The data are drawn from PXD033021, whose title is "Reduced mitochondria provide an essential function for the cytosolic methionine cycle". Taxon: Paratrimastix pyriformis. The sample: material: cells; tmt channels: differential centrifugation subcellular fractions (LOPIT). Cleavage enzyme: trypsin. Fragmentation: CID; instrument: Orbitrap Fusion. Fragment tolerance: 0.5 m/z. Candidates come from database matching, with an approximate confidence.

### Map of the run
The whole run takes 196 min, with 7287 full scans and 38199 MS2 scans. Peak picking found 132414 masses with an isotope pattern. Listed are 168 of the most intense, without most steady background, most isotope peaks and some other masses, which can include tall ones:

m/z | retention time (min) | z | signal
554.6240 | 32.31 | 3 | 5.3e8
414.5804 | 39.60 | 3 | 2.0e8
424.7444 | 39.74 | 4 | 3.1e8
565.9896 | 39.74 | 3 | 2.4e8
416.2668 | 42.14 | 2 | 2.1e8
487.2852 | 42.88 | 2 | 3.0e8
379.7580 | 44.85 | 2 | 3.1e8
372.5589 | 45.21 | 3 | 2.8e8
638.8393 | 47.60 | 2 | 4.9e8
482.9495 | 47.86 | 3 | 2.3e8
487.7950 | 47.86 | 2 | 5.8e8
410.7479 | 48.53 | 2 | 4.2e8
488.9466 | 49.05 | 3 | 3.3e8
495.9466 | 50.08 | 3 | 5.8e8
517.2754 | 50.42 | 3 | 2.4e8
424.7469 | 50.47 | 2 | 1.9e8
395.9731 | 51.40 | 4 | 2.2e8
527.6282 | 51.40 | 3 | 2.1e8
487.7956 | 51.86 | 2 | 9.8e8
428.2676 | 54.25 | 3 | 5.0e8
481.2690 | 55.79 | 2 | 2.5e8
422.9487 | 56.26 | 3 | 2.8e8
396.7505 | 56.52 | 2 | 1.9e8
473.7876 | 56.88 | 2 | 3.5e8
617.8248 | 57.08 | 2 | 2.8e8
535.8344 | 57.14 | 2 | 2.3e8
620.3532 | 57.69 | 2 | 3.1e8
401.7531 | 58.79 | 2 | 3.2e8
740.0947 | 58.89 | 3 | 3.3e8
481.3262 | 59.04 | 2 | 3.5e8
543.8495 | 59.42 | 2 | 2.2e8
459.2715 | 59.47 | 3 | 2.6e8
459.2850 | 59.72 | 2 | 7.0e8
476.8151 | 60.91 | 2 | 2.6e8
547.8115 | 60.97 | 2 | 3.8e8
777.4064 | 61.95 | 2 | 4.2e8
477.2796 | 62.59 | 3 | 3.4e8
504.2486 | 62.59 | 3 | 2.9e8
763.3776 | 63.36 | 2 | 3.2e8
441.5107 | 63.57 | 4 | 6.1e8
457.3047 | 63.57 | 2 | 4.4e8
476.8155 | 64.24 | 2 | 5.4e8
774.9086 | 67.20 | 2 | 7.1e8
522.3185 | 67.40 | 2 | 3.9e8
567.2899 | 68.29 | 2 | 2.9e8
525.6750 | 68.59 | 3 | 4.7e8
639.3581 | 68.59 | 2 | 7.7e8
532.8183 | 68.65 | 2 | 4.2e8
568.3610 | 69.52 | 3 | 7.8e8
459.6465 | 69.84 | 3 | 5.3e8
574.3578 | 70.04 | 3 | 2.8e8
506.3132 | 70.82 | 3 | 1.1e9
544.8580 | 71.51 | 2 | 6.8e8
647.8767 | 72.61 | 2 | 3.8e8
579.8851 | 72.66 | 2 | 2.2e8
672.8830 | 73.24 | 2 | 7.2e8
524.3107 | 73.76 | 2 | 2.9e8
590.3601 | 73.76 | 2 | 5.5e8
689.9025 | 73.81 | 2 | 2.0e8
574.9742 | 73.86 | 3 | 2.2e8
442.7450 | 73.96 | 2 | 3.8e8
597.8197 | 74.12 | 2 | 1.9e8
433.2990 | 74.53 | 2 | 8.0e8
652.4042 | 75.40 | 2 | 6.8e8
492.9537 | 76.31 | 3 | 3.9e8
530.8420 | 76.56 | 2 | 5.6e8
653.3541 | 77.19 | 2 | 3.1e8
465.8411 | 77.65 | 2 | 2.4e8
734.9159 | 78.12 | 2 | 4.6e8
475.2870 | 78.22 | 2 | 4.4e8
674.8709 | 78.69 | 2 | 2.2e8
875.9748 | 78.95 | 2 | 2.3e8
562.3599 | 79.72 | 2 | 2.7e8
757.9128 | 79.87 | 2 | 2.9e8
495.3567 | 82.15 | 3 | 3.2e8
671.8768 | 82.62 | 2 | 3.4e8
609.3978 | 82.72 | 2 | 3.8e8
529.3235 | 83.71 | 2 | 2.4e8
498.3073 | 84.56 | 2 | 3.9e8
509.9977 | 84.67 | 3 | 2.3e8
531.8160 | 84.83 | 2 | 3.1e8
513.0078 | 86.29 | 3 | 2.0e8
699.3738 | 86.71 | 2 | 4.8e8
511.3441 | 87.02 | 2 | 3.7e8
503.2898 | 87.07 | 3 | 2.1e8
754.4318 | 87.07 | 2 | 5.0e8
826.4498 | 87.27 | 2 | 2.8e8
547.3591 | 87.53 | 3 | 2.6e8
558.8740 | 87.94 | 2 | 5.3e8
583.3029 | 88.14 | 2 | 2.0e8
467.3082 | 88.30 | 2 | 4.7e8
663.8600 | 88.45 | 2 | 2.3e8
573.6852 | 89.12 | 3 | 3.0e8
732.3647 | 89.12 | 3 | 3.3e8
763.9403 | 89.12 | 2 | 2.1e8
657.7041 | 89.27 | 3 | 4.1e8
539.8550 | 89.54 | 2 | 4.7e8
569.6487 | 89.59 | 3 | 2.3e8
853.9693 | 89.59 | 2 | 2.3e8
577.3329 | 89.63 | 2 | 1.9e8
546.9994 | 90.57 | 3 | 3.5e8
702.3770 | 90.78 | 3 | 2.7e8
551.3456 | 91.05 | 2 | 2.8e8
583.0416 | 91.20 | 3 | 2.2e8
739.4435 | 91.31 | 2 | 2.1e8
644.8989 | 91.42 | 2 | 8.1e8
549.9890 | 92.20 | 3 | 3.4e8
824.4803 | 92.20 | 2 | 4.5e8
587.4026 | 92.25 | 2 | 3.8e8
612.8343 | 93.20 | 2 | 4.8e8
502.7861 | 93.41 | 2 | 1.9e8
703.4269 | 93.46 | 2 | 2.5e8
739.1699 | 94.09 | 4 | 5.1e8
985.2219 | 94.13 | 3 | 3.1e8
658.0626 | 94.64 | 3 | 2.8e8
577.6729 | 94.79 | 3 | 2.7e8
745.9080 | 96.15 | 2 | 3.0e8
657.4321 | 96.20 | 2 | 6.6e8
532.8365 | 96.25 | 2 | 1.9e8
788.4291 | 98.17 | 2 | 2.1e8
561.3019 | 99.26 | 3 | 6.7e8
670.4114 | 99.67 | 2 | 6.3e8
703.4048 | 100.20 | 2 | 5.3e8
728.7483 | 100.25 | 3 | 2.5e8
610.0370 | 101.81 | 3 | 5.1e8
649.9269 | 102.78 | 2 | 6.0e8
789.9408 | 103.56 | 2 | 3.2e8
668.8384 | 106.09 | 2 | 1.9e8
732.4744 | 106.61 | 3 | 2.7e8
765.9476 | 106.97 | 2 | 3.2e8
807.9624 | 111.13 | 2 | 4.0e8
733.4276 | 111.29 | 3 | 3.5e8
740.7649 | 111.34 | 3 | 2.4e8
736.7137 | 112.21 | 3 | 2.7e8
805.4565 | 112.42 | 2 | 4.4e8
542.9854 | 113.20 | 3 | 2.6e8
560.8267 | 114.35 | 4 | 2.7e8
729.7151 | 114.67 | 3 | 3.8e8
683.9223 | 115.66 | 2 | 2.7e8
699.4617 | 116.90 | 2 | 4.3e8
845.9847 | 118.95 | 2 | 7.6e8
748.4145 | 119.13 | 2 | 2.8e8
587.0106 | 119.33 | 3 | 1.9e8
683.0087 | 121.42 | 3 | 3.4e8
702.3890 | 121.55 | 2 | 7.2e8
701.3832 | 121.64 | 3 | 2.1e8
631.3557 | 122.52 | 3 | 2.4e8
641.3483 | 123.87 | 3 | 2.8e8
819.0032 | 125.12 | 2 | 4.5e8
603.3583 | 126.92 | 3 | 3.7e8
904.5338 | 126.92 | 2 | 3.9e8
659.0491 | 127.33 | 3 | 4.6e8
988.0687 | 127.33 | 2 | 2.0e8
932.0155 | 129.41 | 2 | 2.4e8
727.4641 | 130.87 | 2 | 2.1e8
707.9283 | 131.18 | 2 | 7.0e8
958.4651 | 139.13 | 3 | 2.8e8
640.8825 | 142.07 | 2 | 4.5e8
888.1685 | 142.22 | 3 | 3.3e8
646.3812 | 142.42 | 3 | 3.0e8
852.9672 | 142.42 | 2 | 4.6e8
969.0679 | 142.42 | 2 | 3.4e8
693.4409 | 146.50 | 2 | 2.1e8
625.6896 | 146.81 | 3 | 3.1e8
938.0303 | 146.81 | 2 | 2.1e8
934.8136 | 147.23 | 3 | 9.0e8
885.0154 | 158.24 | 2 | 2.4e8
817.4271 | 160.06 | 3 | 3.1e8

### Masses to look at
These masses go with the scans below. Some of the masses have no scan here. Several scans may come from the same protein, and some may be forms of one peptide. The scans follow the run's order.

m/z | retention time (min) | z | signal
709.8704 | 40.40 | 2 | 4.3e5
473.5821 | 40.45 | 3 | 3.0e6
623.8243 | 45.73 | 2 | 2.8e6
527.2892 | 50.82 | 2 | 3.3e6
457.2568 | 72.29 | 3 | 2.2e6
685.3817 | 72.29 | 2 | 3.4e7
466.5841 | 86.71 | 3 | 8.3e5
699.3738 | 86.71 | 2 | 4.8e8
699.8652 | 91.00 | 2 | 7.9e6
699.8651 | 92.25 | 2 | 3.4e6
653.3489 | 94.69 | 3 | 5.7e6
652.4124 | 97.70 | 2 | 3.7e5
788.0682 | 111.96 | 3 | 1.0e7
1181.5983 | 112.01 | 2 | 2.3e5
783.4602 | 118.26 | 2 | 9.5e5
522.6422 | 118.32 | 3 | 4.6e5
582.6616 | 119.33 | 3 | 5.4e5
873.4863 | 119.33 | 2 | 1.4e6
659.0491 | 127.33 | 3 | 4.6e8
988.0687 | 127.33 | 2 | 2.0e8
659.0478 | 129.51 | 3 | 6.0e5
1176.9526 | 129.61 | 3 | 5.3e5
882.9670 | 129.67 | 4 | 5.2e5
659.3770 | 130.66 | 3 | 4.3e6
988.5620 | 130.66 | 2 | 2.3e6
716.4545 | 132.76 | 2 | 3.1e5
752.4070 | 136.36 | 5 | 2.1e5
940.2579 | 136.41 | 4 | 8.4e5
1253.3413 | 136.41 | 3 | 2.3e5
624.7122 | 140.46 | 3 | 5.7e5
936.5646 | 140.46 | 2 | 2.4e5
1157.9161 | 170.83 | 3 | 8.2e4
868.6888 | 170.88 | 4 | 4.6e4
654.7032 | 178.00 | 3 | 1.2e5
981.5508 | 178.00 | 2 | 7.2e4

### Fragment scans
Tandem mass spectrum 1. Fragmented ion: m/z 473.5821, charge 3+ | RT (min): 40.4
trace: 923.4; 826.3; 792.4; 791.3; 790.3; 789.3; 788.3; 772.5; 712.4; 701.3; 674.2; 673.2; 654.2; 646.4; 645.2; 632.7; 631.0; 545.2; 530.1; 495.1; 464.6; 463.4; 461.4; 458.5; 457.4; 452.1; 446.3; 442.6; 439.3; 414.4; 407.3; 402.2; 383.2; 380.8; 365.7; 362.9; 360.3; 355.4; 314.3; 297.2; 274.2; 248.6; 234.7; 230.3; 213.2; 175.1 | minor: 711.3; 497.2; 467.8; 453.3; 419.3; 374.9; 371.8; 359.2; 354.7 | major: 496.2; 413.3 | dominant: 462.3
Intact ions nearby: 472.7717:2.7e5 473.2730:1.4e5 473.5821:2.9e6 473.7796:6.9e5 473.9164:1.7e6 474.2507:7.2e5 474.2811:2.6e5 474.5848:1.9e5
Assignment: (tmt)-EHPDGK(tmt)DY
Confidence: 0.98
Competing matches: none
Identified fragments: b2++ at 248.6; b4++ at 354.7; b1 at 359.2; b1 isotope at 360.3; b7+++ or y5++ at 413.3; y6-H2O++ at 453.3; y6++ at 462.3; prec-H2O+++ at 467.8; b2 at 496.2; b2 isotope at 497.2; y4 at 711.3; y4 isotope at 712.4; y5 at 826.3

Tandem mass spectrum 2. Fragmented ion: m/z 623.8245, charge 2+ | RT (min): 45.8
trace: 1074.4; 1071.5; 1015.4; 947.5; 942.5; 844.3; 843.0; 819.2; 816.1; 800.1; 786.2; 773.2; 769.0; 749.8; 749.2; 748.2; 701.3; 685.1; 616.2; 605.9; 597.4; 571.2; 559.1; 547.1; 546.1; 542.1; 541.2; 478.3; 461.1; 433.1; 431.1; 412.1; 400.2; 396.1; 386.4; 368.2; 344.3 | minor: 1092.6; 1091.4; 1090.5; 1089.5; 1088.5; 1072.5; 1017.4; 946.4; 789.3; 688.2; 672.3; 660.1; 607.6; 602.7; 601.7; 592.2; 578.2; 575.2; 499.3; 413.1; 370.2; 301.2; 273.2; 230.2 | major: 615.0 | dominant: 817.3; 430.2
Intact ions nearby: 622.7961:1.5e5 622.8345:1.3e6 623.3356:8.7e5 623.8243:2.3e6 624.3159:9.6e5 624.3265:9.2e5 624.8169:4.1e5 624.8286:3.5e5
Assignment: (tmt)-AC(cam)NIEPTGR
Confidence: 0.99
Competing matches: none
Identified fragments: a1 at 273.2; b1 at 301.2; y4-H2O at 412.1; y4-NH3 at 413.1; y4 at 430.2; y4 isotope at 431.1; b2 at 461.1; y5 at 559.1; b3 at 575.2; prec-H2O++ at 615.0; y6 at 672.3; b4 at 688.2; y7 at 786.2; b5 at 817.3; y8 at 946.4; y8 isotope at 947.5; b7 at 1015.4; b8 at 1072.5

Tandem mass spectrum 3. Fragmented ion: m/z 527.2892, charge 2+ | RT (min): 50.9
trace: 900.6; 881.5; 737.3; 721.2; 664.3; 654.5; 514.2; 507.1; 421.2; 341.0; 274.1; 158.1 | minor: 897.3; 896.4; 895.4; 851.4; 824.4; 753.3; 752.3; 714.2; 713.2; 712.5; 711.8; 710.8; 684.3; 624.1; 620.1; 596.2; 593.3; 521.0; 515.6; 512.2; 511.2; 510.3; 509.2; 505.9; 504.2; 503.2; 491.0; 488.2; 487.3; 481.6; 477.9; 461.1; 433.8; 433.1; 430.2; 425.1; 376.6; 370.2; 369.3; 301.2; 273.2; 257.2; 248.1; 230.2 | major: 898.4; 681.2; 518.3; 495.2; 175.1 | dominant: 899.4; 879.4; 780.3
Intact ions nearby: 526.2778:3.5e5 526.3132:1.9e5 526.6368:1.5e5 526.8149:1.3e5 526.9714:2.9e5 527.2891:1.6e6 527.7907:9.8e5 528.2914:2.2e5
Assignment: (tmt)-AC(cam)YGVVR
Confidence: 0.99
Competing matches: none
Identified fragments: y1 at 175.1; y2-NH3 at 257.2; a1 at 273.2; y2 at 274.1; b1 at 301.2; y4 at 430.2; a2 at 433.1; b2 at 461.1; prec-H2O++ at 518.3; y5 at 593.3; a3 at 596.2; b3 at 624.1; b4 at 681.2; y6 at 753.3; b5 at 780.3; a6 at 851.4; b6 at 879.4

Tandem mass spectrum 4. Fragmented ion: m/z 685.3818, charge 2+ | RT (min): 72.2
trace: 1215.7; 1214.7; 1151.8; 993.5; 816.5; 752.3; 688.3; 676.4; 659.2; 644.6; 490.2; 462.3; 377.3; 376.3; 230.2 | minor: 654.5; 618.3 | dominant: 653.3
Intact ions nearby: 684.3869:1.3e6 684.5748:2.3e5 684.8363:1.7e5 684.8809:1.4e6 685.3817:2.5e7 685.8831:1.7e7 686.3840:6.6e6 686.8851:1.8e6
Assignment: (tmt)-FIM(ox)DNGAK(tmt)
Confidence: 0.90
Competing matches: none
Identified fragments: y1 at 376.3; b1 at 377.3; a2 at 462.3; y4 at 618.3; prec-H2O++ at 676.4; b4 at 752.3

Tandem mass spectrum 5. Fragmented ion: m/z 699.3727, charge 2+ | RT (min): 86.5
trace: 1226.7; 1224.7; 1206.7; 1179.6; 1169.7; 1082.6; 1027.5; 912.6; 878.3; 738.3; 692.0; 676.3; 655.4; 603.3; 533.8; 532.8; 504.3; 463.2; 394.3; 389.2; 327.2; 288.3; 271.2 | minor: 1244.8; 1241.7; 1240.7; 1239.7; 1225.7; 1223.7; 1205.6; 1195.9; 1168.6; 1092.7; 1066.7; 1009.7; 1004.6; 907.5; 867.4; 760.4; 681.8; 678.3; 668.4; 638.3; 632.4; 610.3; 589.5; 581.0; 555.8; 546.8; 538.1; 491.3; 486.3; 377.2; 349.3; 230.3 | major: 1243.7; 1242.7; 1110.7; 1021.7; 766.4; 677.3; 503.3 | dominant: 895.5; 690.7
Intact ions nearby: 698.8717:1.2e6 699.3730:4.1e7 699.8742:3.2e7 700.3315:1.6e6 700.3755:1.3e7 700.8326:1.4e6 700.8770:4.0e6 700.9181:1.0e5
Assignment: (tmt)-FNFQENTIR
Confidence: 0.99
Competing matches: none
Identified fragments: y2-NH3 at 271.2; y2 at 288.3; a1 at 349.3; b1 at 377.2; y3 at 389.2; y4-NH3 at 486.3; b2 at 491.3; y4 at 503.3; y4 isotope at 504.3; a3 at 610.3; y5 at 632.4; b3 at 638.3; prec-H2O++ at 690.7; a4 at 738.3; y6 at 760.4; b4 at 766.4; a5 at 867.4; b5 at 895.5; y7 at 907.5; y8 at 1021.7; a7 at 1082.6; b7 at 1110.7; b8-H2O at 1205.6; b8 at 1223.7; b8 isotope at 1224.7

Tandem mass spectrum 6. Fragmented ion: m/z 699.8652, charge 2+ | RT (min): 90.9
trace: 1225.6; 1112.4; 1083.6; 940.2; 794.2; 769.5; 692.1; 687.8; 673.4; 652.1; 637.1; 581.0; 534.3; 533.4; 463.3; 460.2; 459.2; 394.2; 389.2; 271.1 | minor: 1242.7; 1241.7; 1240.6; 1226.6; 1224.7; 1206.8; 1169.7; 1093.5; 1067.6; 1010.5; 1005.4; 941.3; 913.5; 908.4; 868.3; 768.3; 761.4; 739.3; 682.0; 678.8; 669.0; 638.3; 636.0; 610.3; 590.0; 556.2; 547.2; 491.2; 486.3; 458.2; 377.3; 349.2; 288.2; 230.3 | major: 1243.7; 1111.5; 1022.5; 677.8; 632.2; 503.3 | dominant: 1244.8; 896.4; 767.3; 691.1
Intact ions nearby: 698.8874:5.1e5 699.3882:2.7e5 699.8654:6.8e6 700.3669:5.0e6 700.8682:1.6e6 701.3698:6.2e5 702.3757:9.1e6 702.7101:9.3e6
Relative to scan 5, the neutral mass is about 0.98 Da heavier. Recurring here: scan 5's b1, b2, b3, y2, y3, y4 and y5.
Assignment: (tmt)-FNFQ(deam)ENTIR
Confidence: 0.99
Competing matches: none
Identified fragments: y2-NH3 at 271.1; y2 at 288.2; a1 at 349.2; b1 at 377.3; y3 at 389.2; a2 at 463.3; y4-NH3 at 486.3; b2 at 491.2; y4 at 503.3; a3 at 610.3; y5 at 632.2; b3 at 638.3; prec-H2O++ at 691.1; a4 at 739.3; y6 at 761.4; b4 at 767.3; b4 isotope at 768.3; b5 at 896.4; y7 at 908.4; y8-NH3 at 1005.4; b6 at 1010.5; y8 at 1022.5; b7-H2O at 1093.5; b7 at 1111.5; b7 isotope at 1112.4; b8 at 1224.7; b8 isotope at 1225.6

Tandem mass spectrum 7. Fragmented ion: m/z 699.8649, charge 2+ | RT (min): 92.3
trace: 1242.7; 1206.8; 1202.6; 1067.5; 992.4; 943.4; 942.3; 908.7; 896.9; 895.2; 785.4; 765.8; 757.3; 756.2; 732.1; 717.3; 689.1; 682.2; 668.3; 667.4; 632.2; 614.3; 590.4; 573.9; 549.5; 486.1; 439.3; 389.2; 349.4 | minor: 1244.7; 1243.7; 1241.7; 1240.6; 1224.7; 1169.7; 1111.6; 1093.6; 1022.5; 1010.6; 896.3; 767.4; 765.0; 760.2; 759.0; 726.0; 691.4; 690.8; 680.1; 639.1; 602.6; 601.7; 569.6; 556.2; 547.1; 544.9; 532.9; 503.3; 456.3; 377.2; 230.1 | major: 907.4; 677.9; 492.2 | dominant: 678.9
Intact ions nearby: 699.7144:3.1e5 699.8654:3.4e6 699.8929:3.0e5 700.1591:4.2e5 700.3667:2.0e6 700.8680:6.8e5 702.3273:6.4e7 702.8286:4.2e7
The same precursor as scan 6. A modification may sit on another residue here, which would move the fragments between the two sites. Recurring here: that scan's b4, b6, b7, b8, y3, y4, y5 and y8.
Assignment: (tmt)-FN(deam)FQENTIR
Confidence: 0.99
Competing matches: none
Identified fragments: b1 at 377.2; y3 at 389.2; b2 at 492.2; y4 at 503.3; y5-H2O at 614.3; y5 at 632.2; prec-H2O++ at 690.8; b4 at 767.4; y7 at 907.4; b6-H2O at 992.4; b6 at 1010.6; y8 at 1022.5; b7-H2O at 1093.6; b7 at 1111.6; b8 at 1224.7

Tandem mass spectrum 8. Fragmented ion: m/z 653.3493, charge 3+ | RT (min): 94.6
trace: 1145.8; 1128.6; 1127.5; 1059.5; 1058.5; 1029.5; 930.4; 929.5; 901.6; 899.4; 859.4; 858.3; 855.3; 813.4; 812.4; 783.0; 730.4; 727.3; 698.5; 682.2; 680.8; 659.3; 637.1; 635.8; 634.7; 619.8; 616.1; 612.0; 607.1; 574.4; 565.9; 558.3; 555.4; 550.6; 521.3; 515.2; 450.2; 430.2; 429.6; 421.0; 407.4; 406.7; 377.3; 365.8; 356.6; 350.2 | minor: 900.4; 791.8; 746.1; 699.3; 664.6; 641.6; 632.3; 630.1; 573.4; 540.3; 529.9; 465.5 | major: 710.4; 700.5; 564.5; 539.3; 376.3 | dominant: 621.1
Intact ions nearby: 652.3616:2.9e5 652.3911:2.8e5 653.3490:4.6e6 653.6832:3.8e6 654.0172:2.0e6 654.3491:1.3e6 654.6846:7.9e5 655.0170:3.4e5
Assignment: no confident match

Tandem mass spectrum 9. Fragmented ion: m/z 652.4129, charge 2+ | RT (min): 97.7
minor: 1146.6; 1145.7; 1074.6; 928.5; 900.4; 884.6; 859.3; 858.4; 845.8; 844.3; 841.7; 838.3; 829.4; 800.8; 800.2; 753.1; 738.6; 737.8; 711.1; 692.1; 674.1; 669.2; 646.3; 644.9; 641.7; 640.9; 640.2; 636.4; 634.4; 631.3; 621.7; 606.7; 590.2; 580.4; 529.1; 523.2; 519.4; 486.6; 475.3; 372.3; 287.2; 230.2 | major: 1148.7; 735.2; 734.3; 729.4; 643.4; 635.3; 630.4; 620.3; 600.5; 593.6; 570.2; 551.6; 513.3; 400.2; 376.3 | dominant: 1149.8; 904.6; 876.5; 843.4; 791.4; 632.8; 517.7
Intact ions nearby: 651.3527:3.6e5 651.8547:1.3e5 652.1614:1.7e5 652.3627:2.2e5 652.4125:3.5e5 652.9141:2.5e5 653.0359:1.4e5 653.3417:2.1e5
Assignment: (tmt)-GILGVC(cam)VK(tmt)
Confidence: 0.99
Competing matches: none
Identified fragments: b1 at 287.2; a2 at 372.3; y1 at 376.3; b2 at 400.2; y2 at 475.3; b3 at 513.3; b4 at 570.2; y3 at 635.3; y3 isotope at 636.4; prec-H2O++ at 643.4; b5 at 669.2; y4 at 734.3; y5 at 791.4; b6 at 829.4; y6 at 904.6; b7 at 928.5

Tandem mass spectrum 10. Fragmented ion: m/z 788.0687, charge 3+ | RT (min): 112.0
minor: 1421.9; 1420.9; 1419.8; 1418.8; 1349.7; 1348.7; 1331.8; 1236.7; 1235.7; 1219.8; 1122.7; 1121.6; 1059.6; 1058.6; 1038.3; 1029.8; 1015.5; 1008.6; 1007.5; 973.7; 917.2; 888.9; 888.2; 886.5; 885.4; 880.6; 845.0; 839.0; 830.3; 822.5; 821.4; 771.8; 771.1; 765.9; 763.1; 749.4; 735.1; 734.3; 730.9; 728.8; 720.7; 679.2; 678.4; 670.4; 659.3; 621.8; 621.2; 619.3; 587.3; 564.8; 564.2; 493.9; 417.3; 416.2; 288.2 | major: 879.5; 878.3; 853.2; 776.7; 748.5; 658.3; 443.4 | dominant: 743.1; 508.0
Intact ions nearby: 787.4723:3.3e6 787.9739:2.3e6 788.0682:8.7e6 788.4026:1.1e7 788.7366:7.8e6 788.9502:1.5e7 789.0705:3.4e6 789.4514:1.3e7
Assignment: (tmt)-EFLEHELNNEGYAGLELR
Confidence: 0.99
Competing matches: none
Identified fragments: y2 at 288.2; y3 at 417.3; b5++ at 443.4; b6++ at 508.0; b7++ at 564.2; y5 at 587.3; b3 at 619.3; y6 at 658.3; y6 isotope at 659.3; b9++ at 678.4; b10++ at 743.1; b4 at 748.5; b4 isotope at 749.4; b11++ at 771.8; y7 at 821.4; y7 isotope at 822.5; b12++ at 853.2; y8 at 878.3; b5 at 885.4; b5 isotope at 886.5; b13++ at 888.9; b14++ at 917.2; b15++ at 973.7; y9 at 1007.5; b16++ at 1038.3; y10 at 1121.6; y10 isotope at 1122.7; y11 at 1235.7; y12-NH3 at 1331.8; y12 at 1348.7

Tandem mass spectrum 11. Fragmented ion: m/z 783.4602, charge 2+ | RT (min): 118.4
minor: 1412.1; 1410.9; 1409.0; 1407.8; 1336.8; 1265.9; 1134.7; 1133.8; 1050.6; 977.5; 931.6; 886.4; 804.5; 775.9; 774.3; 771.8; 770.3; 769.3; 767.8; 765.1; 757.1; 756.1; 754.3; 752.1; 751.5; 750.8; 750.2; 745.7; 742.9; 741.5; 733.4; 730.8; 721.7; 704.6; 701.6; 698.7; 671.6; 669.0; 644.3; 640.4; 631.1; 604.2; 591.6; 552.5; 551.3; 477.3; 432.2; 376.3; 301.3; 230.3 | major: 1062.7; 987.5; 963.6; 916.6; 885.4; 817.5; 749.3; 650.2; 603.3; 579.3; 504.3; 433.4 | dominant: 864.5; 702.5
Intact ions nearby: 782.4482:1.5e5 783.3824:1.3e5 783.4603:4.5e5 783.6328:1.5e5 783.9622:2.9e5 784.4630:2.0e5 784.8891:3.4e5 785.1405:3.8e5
Assignment: (tmt)-AMFAVDVVAGK(tmt)
Confidence: 0.99
Competing matches: none
Identified fragments: b1 at 301.3; y1 at 376.3; b2 at 432.2; y2 at 433.4; y3 at 504.3; a3 at 551.3; b3 at 579.3; y4 at 603.3; y4 isotope at 604.2; b4 at 650.2; y5 at 702.5; b5 at 749.3; b5 isotope at 750.2; prec-H2O++ at 774.3; y6 at 817.5; b6 at 864.5; y7 at 916.6; b7 at 963.6; y8 at 987.5; b8 at 1062.7; b9 at 1133.8; y9 at 1134.7; y10 at 1265.9

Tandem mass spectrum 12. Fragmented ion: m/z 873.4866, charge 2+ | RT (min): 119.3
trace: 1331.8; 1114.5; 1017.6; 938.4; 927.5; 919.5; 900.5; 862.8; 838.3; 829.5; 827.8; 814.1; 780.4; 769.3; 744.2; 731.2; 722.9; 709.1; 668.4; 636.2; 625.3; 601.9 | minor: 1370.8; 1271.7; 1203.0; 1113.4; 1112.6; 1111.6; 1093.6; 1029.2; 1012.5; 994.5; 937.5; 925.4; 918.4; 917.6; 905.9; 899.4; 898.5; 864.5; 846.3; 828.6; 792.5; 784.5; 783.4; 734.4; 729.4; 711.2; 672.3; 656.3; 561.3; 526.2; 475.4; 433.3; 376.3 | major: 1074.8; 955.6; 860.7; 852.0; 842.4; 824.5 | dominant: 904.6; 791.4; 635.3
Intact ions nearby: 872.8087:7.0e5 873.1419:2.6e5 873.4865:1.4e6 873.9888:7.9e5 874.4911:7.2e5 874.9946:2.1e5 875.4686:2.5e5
Relative to scan 9, the neutral mass is about 442.15 Da heavier. Shared peaks include scan 9's y1, y2, y3, y4, y5 and y6. Shifted by that mass: that scan's b1 to 729.4 (b7 here), b2 to 842.4 (b8 here), b3 to 955.6 (b9 here), b4 to 1012.5 (b10 here), b5 to 1111.6 (b11 here).
Assignment: SVDLEQGILGVC(cam)VK(tmt)
Confidence: 0.99
Competing matches: none
Identified fragments: y1 at 376.3; y2 at 475.4; b5-H2O at 526.2; y9++ at 601.9; y3 at 635.3; y3 isotope at 636.2; b6 at 672.3; b7-H2O at 711.2; y11++ at 722.9; b7 at 729.4; y4 at 734.4; y5 at 791.4; y5 isotope at 792.5; b8-H2O at 824.5; b8 at 842.4; prec-H2O++ at 864.5; y6 at 904.6; b9-H2O at 937.5; b9 at 955.6; b10-H2O at 994.5; b10 at 1012.5; y7 at 1017.6; y8 at 1074.8; b11-H2O at 1093.6; b11 at 1111.6; b11 isotope at 1112.6; b12 at 1271.7; y10 at 1331.8; b13 at 1370.8

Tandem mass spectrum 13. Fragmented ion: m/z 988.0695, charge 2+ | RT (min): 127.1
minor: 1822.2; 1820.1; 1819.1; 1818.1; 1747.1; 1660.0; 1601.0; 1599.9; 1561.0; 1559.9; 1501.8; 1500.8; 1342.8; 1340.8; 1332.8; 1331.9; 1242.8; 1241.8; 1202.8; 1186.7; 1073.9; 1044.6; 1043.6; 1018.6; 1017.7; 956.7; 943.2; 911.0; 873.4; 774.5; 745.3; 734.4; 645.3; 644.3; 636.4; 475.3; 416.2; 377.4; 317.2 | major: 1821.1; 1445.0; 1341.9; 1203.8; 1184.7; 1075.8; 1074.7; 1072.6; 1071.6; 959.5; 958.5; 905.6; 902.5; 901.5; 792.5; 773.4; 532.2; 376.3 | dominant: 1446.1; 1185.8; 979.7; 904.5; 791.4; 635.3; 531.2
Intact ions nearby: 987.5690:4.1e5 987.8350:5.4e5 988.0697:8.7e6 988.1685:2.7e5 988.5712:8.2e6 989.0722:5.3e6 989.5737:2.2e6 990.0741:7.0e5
Against scan 12, this peptide measures about 229.17 Da heavier. Shared peaks include that scan's y2, y3, y4, y5, y6, y7, y8 and y10. Shifted by that mass: scan 12's b6 to 901.5, b7 to 958.5, b8 to 1071.6, b9 to 1184.7, b10 to 1241.8.
Assignment: (tmt)-SVDLEQGILGVC(cam)VK(tmt)
Confidence: 0.99
Competing matches: none
Identified fragments: b1 at 317.2; y1 at 376.3; y1 isotope at 377.4; b2 at 416.2; y2 at 475.3; b3 at 531.2; b3 isotope at 532.2; y3 at 635.3; y3 isotope at 636.4; b4 at 644.3; b4 isotope at 645.3; y4 at 734.4; a5 at 745.3; b5 at 773.4; y5 at 791.4; y5 isotope at 792.5; a6 at 873.4; b6 at 901.5; y6 at 904.5; b7 at 958.5; y7 at 1017.7; y7 isotope at 1018.6; a8 at 1043.6; b8 at 1071.6; y8 at 1074.7; b9 at 1184.7; y9 at 1202.8; b10 at 1241.8; y10 at 1331.9; b11 at 1340.8; y11 at 1445.0; b12 at 1500.8; y12 at 1559.9; b13 at 1599.9

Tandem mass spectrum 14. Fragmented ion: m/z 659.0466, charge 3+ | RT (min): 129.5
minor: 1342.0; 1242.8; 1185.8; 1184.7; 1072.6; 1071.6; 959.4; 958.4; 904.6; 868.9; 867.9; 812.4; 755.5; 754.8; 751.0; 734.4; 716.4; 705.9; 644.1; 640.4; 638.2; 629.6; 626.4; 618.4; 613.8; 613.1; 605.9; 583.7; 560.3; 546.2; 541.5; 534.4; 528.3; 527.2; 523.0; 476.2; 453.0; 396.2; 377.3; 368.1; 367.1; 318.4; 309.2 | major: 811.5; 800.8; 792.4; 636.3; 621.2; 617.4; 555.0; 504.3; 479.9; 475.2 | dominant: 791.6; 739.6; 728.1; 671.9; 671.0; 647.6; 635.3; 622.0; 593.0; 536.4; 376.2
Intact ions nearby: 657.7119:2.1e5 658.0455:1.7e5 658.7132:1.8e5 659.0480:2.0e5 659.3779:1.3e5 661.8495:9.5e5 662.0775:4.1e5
Same neutral mass as scan 13, in a different charge state, but 2 min later. Recurring here: that scan's b7, b8, b9, y1, y2, y3, y4 and y6.
Assignment: (tmt)-SVDLEQGILGVC(cam)VK(tmt)
Confidence: 0.99
Competing matches: none
Identified fragments: y3++ at 318.4; y1 at 376.2; y1 isotope at 377.3; y5++ at 396.2; y6++ at 453.0; y2 at 475.2; y2 isotope at 476.2; b7++ at 479.9; b8-H2O++ at 527.2; b8++ at 536.4; b9++ at 593.0; y3-H2O at 617.4; y3-H2O isotope at 618.4; b10++ at 621.2; b4-H2O at 626.4; y3 at 635.3; y3 isotope at 636.3; b11++ at 671.0; y4-H2O at 716.4; y4 at 734.4; b12++ at 751.0; b5-H2O at 755.5; y5 or b13-H2O++ at 791.6; b13++ at 800.8; y6 at 904.6; b7 at 958.4; b8 at 1071.6; b8 isotope at 1072.6; b9 at 1184.7; b9 isotope at 1185.8

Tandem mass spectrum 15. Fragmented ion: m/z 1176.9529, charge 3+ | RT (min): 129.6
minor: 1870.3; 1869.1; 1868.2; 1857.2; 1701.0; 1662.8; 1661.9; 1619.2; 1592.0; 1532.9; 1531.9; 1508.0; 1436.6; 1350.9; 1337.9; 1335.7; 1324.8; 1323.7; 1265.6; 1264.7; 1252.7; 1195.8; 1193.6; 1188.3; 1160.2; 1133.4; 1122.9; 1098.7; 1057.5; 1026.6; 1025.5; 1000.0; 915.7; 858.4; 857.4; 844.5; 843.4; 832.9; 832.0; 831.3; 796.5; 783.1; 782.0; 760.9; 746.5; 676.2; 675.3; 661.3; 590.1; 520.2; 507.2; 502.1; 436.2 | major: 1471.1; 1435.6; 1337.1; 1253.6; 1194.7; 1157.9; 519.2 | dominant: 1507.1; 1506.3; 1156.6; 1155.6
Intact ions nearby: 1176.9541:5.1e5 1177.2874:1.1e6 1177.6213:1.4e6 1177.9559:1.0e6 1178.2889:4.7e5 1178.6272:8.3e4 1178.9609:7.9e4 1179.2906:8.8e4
Assignment: FASHPNPAYAVPAPVAAPAPAPVAAPAPAPVAAPQQF
Confidence: 0.90
Competing matches: none
Identified fragments: y4-NH3 at 502.1; y4 at 519.2; y4 isotope at 520.2; y6 at 661.3; b17++ at 831.3; y8 at 857.4; y8 isotope at 858.4; b19++ at 915.7; y10 at 1025.5; y10 isotope at 1026.6; b24++ at 1133.4; b11 at 1155.6; b11 isotope at 1156.6; y12 at 1193.6; y13 at 1264.7; y13 isotope at 1265.6; b13 at 1323.7; y14 at 1335.7; b29++ at 1337.1; b33++ at 1506.3; y16 at 1531.9; y16 isotope at 1532.9; b17 at 1661.9

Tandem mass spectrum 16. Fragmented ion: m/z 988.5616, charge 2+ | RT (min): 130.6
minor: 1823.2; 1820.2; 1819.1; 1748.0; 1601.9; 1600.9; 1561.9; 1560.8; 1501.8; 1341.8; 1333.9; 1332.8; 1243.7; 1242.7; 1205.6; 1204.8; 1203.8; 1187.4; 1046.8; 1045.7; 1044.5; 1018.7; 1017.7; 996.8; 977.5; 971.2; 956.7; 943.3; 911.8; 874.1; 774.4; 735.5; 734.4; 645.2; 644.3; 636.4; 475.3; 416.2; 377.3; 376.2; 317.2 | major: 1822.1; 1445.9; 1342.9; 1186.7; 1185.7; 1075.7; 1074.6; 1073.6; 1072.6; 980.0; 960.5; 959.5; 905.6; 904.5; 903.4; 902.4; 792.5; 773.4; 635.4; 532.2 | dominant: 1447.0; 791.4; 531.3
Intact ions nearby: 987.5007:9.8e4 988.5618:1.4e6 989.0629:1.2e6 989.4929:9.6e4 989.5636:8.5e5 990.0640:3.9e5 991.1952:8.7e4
Against scan 13, the neutral mass is about 0.98 Da heavier. Shared peaks include that scan's y1, y2, y3, y4, y5, y6, y7 and y8.
Assignment: (tmt)-SVDLEQ(deam)GILGVC(cam)VK(tmt)
Confidence: 0.99
Competing matches: none
Identified fragments: b1 at 317.2; y1 at 376.2; y1 isotope at 377.3; b2 at 416.2; y2 at 475.3; b3 at 531.3; b3 isotope at 532.2; y3 at 635.4; y3 isotope at 636.4; b4 at 644.3; b4 isotope at 645.2; y4 at 734.4; y4 isotope at 735.5; b5 at 773.4; y5 at 791.4; y5 isotope at 792.5; b6 at 902.4; b6 isotope at 903.4; y6 at 904.5; b7 at 959.5; b7 isotope at 960.5; prec-H2O++ at 980.0; y7 at 1017.7; b8 at 1072.6; y8 at 1074.6; b9 at 1185.7; y9-NH3 at 1186.7; y9 at 1203.8; b10 at 1242.7; y10 at 1332.8; b11 at 1341.8; y11 at 1445.9; b12 at 1501.8; y12 at 1560.8; b13 at 1600.9

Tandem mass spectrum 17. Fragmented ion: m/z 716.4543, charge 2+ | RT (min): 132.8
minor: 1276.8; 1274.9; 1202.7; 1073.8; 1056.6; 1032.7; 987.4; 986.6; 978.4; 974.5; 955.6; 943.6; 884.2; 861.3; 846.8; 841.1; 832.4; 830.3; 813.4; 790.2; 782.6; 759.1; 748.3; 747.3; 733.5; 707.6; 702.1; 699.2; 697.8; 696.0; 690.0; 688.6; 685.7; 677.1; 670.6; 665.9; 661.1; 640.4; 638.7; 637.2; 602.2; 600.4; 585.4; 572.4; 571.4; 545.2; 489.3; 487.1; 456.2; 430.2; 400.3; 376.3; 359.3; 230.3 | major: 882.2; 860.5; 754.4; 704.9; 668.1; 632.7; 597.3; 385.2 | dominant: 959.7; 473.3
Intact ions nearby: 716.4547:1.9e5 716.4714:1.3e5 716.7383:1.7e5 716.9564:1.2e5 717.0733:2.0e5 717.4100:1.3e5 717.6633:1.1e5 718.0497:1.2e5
Assignment: not identified

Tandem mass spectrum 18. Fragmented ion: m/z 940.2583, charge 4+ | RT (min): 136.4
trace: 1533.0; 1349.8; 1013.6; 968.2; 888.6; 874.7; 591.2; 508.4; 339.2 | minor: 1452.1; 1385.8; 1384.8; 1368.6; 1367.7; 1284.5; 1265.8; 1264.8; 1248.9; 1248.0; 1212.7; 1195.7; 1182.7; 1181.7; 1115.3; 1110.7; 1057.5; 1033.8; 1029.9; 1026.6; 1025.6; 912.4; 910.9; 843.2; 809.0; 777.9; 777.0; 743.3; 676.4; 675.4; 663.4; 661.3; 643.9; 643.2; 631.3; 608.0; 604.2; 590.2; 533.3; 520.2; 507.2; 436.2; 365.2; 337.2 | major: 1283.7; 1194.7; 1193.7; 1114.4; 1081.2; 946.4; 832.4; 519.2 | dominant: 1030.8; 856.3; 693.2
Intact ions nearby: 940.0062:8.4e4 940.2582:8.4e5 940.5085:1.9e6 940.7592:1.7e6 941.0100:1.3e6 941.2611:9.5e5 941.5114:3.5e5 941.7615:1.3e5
Compared with scan 15, the neutral mass is about 229.17 Da heavier. Shared peaks include that scan's y4, y6, y10, y12 and y13. Moved by the same mass, divided by the ion's charge: that scan's b11 to 1384.8, b24++ to 1248.0.
Assignment: (tmt)-FASHPNPAYAVPAPVAAPAPAPVAAPAPAPVAAPQQF
Confidence: 0.90
Competing matches: none
Identified fragments: y4 at 519.2; y4 isotope at 520.2; y5 at 590.2; b9++ at 608.0; b10++ or y6-H2O at 643.2; y6 at 661.3; b11++ at 693.2; y7-NH3 at 743.3; b13++ at 777.0; b16++ at 910.9; b17++ at 946.4; y10 at 1025.6; b21++ at 1114.4; y12 at 1193.7; y12 isotope at 1194.7; b24++ at 1248.0; y13 at 1264.8; b25++ at 1283.7; b27++ or b11-NH3 at 1367.7; b11 at 1384.8; b11 isotope at 1385.8

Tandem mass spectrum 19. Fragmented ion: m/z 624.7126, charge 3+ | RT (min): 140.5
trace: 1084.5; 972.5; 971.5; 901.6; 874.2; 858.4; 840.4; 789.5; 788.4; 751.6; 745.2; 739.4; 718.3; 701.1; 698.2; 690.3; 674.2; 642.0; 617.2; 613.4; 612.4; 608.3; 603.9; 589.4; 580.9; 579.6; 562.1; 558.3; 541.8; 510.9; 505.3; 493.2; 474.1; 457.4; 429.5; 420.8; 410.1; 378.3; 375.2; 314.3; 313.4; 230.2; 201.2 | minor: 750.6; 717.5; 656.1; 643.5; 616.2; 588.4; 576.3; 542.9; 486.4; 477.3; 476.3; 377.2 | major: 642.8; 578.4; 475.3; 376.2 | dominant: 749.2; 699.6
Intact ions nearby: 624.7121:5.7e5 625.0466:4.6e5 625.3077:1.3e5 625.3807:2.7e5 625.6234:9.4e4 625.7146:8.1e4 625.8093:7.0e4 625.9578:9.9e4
Assignment: (tmt)-AQQAETILAELVK(tmt)
Confidence: 0.99
Competing matches: none
Identified fragments: y1 at 376.2; y1 isotope at 377.2; b6-H2O++ at 420.8; y2 at 475.3; y2 isotope at 476.3; b7++ at 486.4; b8++ at 542.9; b9++ at 578.4; y3 at 588.4; y3 isotope at 589.4; b10++ at 642.8; b11++ at 699.6; y4 at 717.5; y4 isotope at 718.3; b5-H2O at 739.4; b12++ at 749.2; y5 at 788.4; y5 isotope at 789.5; b6-H2O at 840.4; b6 at 858.4; y6 at 901.6; b7 at 971.5; b7 isotope at 972.5

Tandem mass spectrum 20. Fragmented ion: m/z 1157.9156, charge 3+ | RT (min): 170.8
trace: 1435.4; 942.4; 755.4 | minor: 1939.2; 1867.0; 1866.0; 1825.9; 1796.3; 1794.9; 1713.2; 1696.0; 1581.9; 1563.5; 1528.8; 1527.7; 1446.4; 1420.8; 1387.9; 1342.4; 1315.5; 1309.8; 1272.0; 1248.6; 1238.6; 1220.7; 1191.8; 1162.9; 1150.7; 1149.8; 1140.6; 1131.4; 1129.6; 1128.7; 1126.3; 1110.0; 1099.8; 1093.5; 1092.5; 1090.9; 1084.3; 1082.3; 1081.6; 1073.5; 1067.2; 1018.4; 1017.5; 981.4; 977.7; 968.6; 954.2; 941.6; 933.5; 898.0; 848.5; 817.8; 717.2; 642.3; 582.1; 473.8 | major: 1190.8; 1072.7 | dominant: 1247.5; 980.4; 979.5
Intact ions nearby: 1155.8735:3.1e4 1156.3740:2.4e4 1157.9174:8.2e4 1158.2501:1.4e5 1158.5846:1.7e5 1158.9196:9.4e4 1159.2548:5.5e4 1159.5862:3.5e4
Assignment: (tmt)-LAEVEGLMGPEGDPAVASVEAAGLPDWSFATR
Confidence: 0.90
Competing matches: none
Identified fragments: b4 at 642.3; b16++ at 898.0; b17++ at 933.5; b7 at 941.6; b7 isotope at 942.4; y8 at 979.5; y8 isotope at 980.4; b19-H2O++ at 1017.5; b8 at 1072.7; b20-H2O++ at 1082.3; y9 at 1092.5; y9 isotope at 1093.5; y10 at 1149.8; y10 isotope at 1150.7; b23++ at 1190.8; y11 at 1220.7; b24++ at 1247.5; y27-H2O++ at 1342.4; y13 at 1420.8; b27++ at 1446.4; b13 at 1527.7; b13 isotope at 1528.8; b29++ at 1563.5; b15 at 1696.0; b16 at 1794.9; b17 at 1866.0; b17 isotope at 1867.0

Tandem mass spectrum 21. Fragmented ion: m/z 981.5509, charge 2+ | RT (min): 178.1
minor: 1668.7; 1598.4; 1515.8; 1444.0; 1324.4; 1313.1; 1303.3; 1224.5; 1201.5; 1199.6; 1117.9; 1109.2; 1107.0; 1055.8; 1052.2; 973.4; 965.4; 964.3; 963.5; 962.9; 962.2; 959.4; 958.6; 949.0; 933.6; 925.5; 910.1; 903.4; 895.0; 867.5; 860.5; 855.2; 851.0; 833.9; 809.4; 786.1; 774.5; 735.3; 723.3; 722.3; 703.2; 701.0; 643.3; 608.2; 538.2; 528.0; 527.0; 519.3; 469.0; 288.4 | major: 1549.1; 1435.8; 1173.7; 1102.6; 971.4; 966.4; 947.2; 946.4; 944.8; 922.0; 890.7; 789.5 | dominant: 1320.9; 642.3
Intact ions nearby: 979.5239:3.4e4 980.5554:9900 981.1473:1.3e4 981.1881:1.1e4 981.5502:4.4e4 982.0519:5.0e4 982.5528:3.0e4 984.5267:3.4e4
Assignment: (tmt)-ALLDFAMPLLEATATR
Confidence: 0.99
Competing matches: none
Identified fragments: y5 at 519.3; b4 at 642.3; b4 isotope at 643.3; b5 at 789.5; b6 at 860.5; a7 at 963.5; y9 at 971.4; y10 at 1102.6; y11 at 1173.7; y12 at 1320.9; y13 at 1435.8; b11 at 1444.0

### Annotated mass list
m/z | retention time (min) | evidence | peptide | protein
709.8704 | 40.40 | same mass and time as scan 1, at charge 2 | (tmt)-EHPDGK(tmt)DY | 40S ribosomal protein S3 (A0ABQ8ULE9)
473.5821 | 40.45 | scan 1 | (tmt)-EHPDGK(tmt)DY | 40S ribosomal protein S3 (A0ABQ8ULE9)
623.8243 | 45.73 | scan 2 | (tmt)-AC(cam)NIEPTGR | PARP catalytic domain-containing protein (A0ABQ8UPR1)
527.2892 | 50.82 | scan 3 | (tmt)-AC(cam)YGVVR | 40S ribosomal protein S3 (A0ABQ8ULE9)
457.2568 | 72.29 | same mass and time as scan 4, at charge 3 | (tmt)-FIM(ox)DNGAK(tmt) | 40S ribosomal protein S3 (A0ABQ8ULE9)
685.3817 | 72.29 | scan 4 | (tmt)-FIM(ox)DNGAK(tmt) | 40S ribosomal protein S3 (A0ABQ8ULE9)
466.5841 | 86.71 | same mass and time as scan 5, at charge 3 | (tmt)-FNFQENTIR | 40S ribosomal protein S3 (A0ABQ8ULE9)
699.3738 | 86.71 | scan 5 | (tmt)-FNFQENTIR | 40S ribosomal protein S3 (A0ABQ8ULE9)
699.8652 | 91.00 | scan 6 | (tmt)-FNFQ(deam)ENTIR | 40S ribosomal protein S3 (A0ABQ8ULE9)
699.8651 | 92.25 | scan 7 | (tmt)-FN(deam)FQENTIR | 40S ribosomal protein S3 (A0ABQ8ULE9)
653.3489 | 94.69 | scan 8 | no label | -
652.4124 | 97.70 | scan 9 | (tmt)-GILGVC(cam)VK(tmt) | 40S ribosomal protein S3 (A0ABQ8ULE9)
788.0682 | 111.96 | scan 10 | (tmt)-EFLEHELNNEGYAGLELR | 40S ribosomal protein S3 (A0ABQ8ULE9)
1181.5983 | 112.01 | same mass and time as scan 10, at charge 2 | (tmt)-EFLEHELNNEGYAGLELR | 40S ribosomal protein S3 (A0ABQ8ULE9)
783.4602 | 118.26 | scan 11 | (tmt)-AMFAVDVVAGK(tmt) | PARP catalytic domain-containing protein (A0ABQ8UPR1)
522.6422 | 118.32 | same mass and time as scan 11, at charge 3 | (tmt)-AMFAVDVVAGK(tmt) | PARP catalytic domain-containing protein (A0ABQ8UPR1)
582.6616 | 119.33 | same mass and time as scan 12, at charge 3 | SVDLEQGILGVC(cam)VK(tmt) | 40S ribosomal protein S3 (A0ABQ8ULE9)
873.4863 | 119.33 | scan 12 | SVDLEQGILGVC(cam)VK(tmt) | 40S ribosomal protein S3 (A0ABQ8ULE9)
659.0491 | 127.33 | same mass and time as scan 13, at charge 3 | (tmt)-SVDLEQGILGVC(cam)VK(tmt) | 40S ribosomal protein S3 (A0ABQ8ULE9)
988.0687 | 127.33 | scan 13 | (tmt)-SVDLEQGILGVC(cam)VK(tmt) | 40S ribosomal protein S3 (A0ABQ8ULE9)
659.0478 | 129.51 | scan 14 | (tmt)-SVDLEQGILGVC(cam)VK(tmt) | 40S ribosomal protein S3 (A0ABQ8ULE9)
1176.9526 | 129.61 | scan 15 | FASHPNPAYAVPAPVAAPAPAPVAAPAPAPVAAPQQF | 40S ribosomal protein S3 (A0ABQ8ULE9)
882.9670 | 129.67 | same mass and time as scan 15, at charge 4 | FASHPNPAYAVPAPVAAPAPAPVAAPAPAPVAAPQQF | 40S ribosomal protein S3 (A0ABQ8ULE9)
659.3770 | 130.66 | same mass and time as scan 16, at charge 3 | (tmt)-SVDLEQ(deam)GILGVC(cam)VK(tmt) | 40S ribosomal protein S3 (A0ABQ8ULE9)
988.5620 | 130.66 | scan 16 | (tmt)-SVDLEQ(deam)GILGVC(cam)VK(tmt) | 40S ribosomal protein S3 (A0ABQ8ULE9)
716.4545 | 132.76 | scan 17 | no label | -
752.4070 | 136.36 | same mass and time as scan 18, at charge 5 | (tmt)-FASHPNPAYAVPAPVAAPAPAPVAAPAPAPVAAPQQF | 40S ribosomal protein S3 (A0ABQ8ULE9)
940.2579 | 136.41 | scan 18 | (tmt)-FASHPNPAYAVPAPVAAPAPAPVAAPAPAPVAAPQQF | 40S ribosomal protein S3 (A0ABQ8ULE9)
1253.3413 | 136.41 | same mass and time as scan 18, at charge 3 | (tmt)-FASHPNPAYAVPAPVAAPAPAPVAAPAPAPVAAPQQF | 40S ribosomal protein S3 (A0ABQ8ULE9)
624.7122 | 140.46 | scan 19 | (tmt)-AQQAETILAELVK(tmt) | Myotubularin-related protein 2 (A0ABQ8UMM0)
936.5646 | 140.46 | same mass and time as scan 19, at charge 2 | (tmt)-AQQAETILAELVK(tmt) | Myotubularin-related protein 2 (A0ABQ8UMM0)
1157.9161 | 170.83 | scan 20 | (tmt)-LAEVEGLMGPEGDPAVASVEAAGLPDWSFATR | Myotubularin-related protein 2 (A0ABQ8UMM0)
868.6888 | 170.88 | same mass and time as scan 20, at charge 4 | (tmt)-LAEVEGLMGPEGDPAVASVEAAGLPDWSFATR | Myotubularin-related protein 2 (A0ABQ8UMM0)
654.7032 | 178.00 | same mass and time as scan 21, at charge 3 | (tmt)-ALLDFAMPLLEATATR | Myotubularin-related protein 2 (A0ABQ8UMM0)
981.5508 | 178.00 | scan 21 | (tmt)-ALLDFAMPLLEATATR | Myotubularin-related protein 2 (A0ABQ8UMM0)

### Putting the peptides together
- Scans 1, 3, 4, 5, 6, 7, 9, 10, 12, 13, 14, 15, 16 and 18: 8 peptides of 40S ribosomal protein S3 (PAPYR_4798, A0ABQ8ULE9). These scans cover residues 25-42, 79-87, 120-134, 176-189, 197-204 and 228-264 of its 264 residues.
- Scans 2 and 11: 2 peptides of PARP catalytic domain-containing protein (PAPYR_2621, A0ABQ8UPR1). These scans cover residues 370-378 and 639-649 of its 700 residues.
- Scans 19, 20 and 21: 3 peptides of Myotubularin-related protein 2 (PAPYR_3456, A0ABQ8UMM0). These scans cover residues 1127-1139, 1891-1906 and 3176-3207 of its 3342 residues.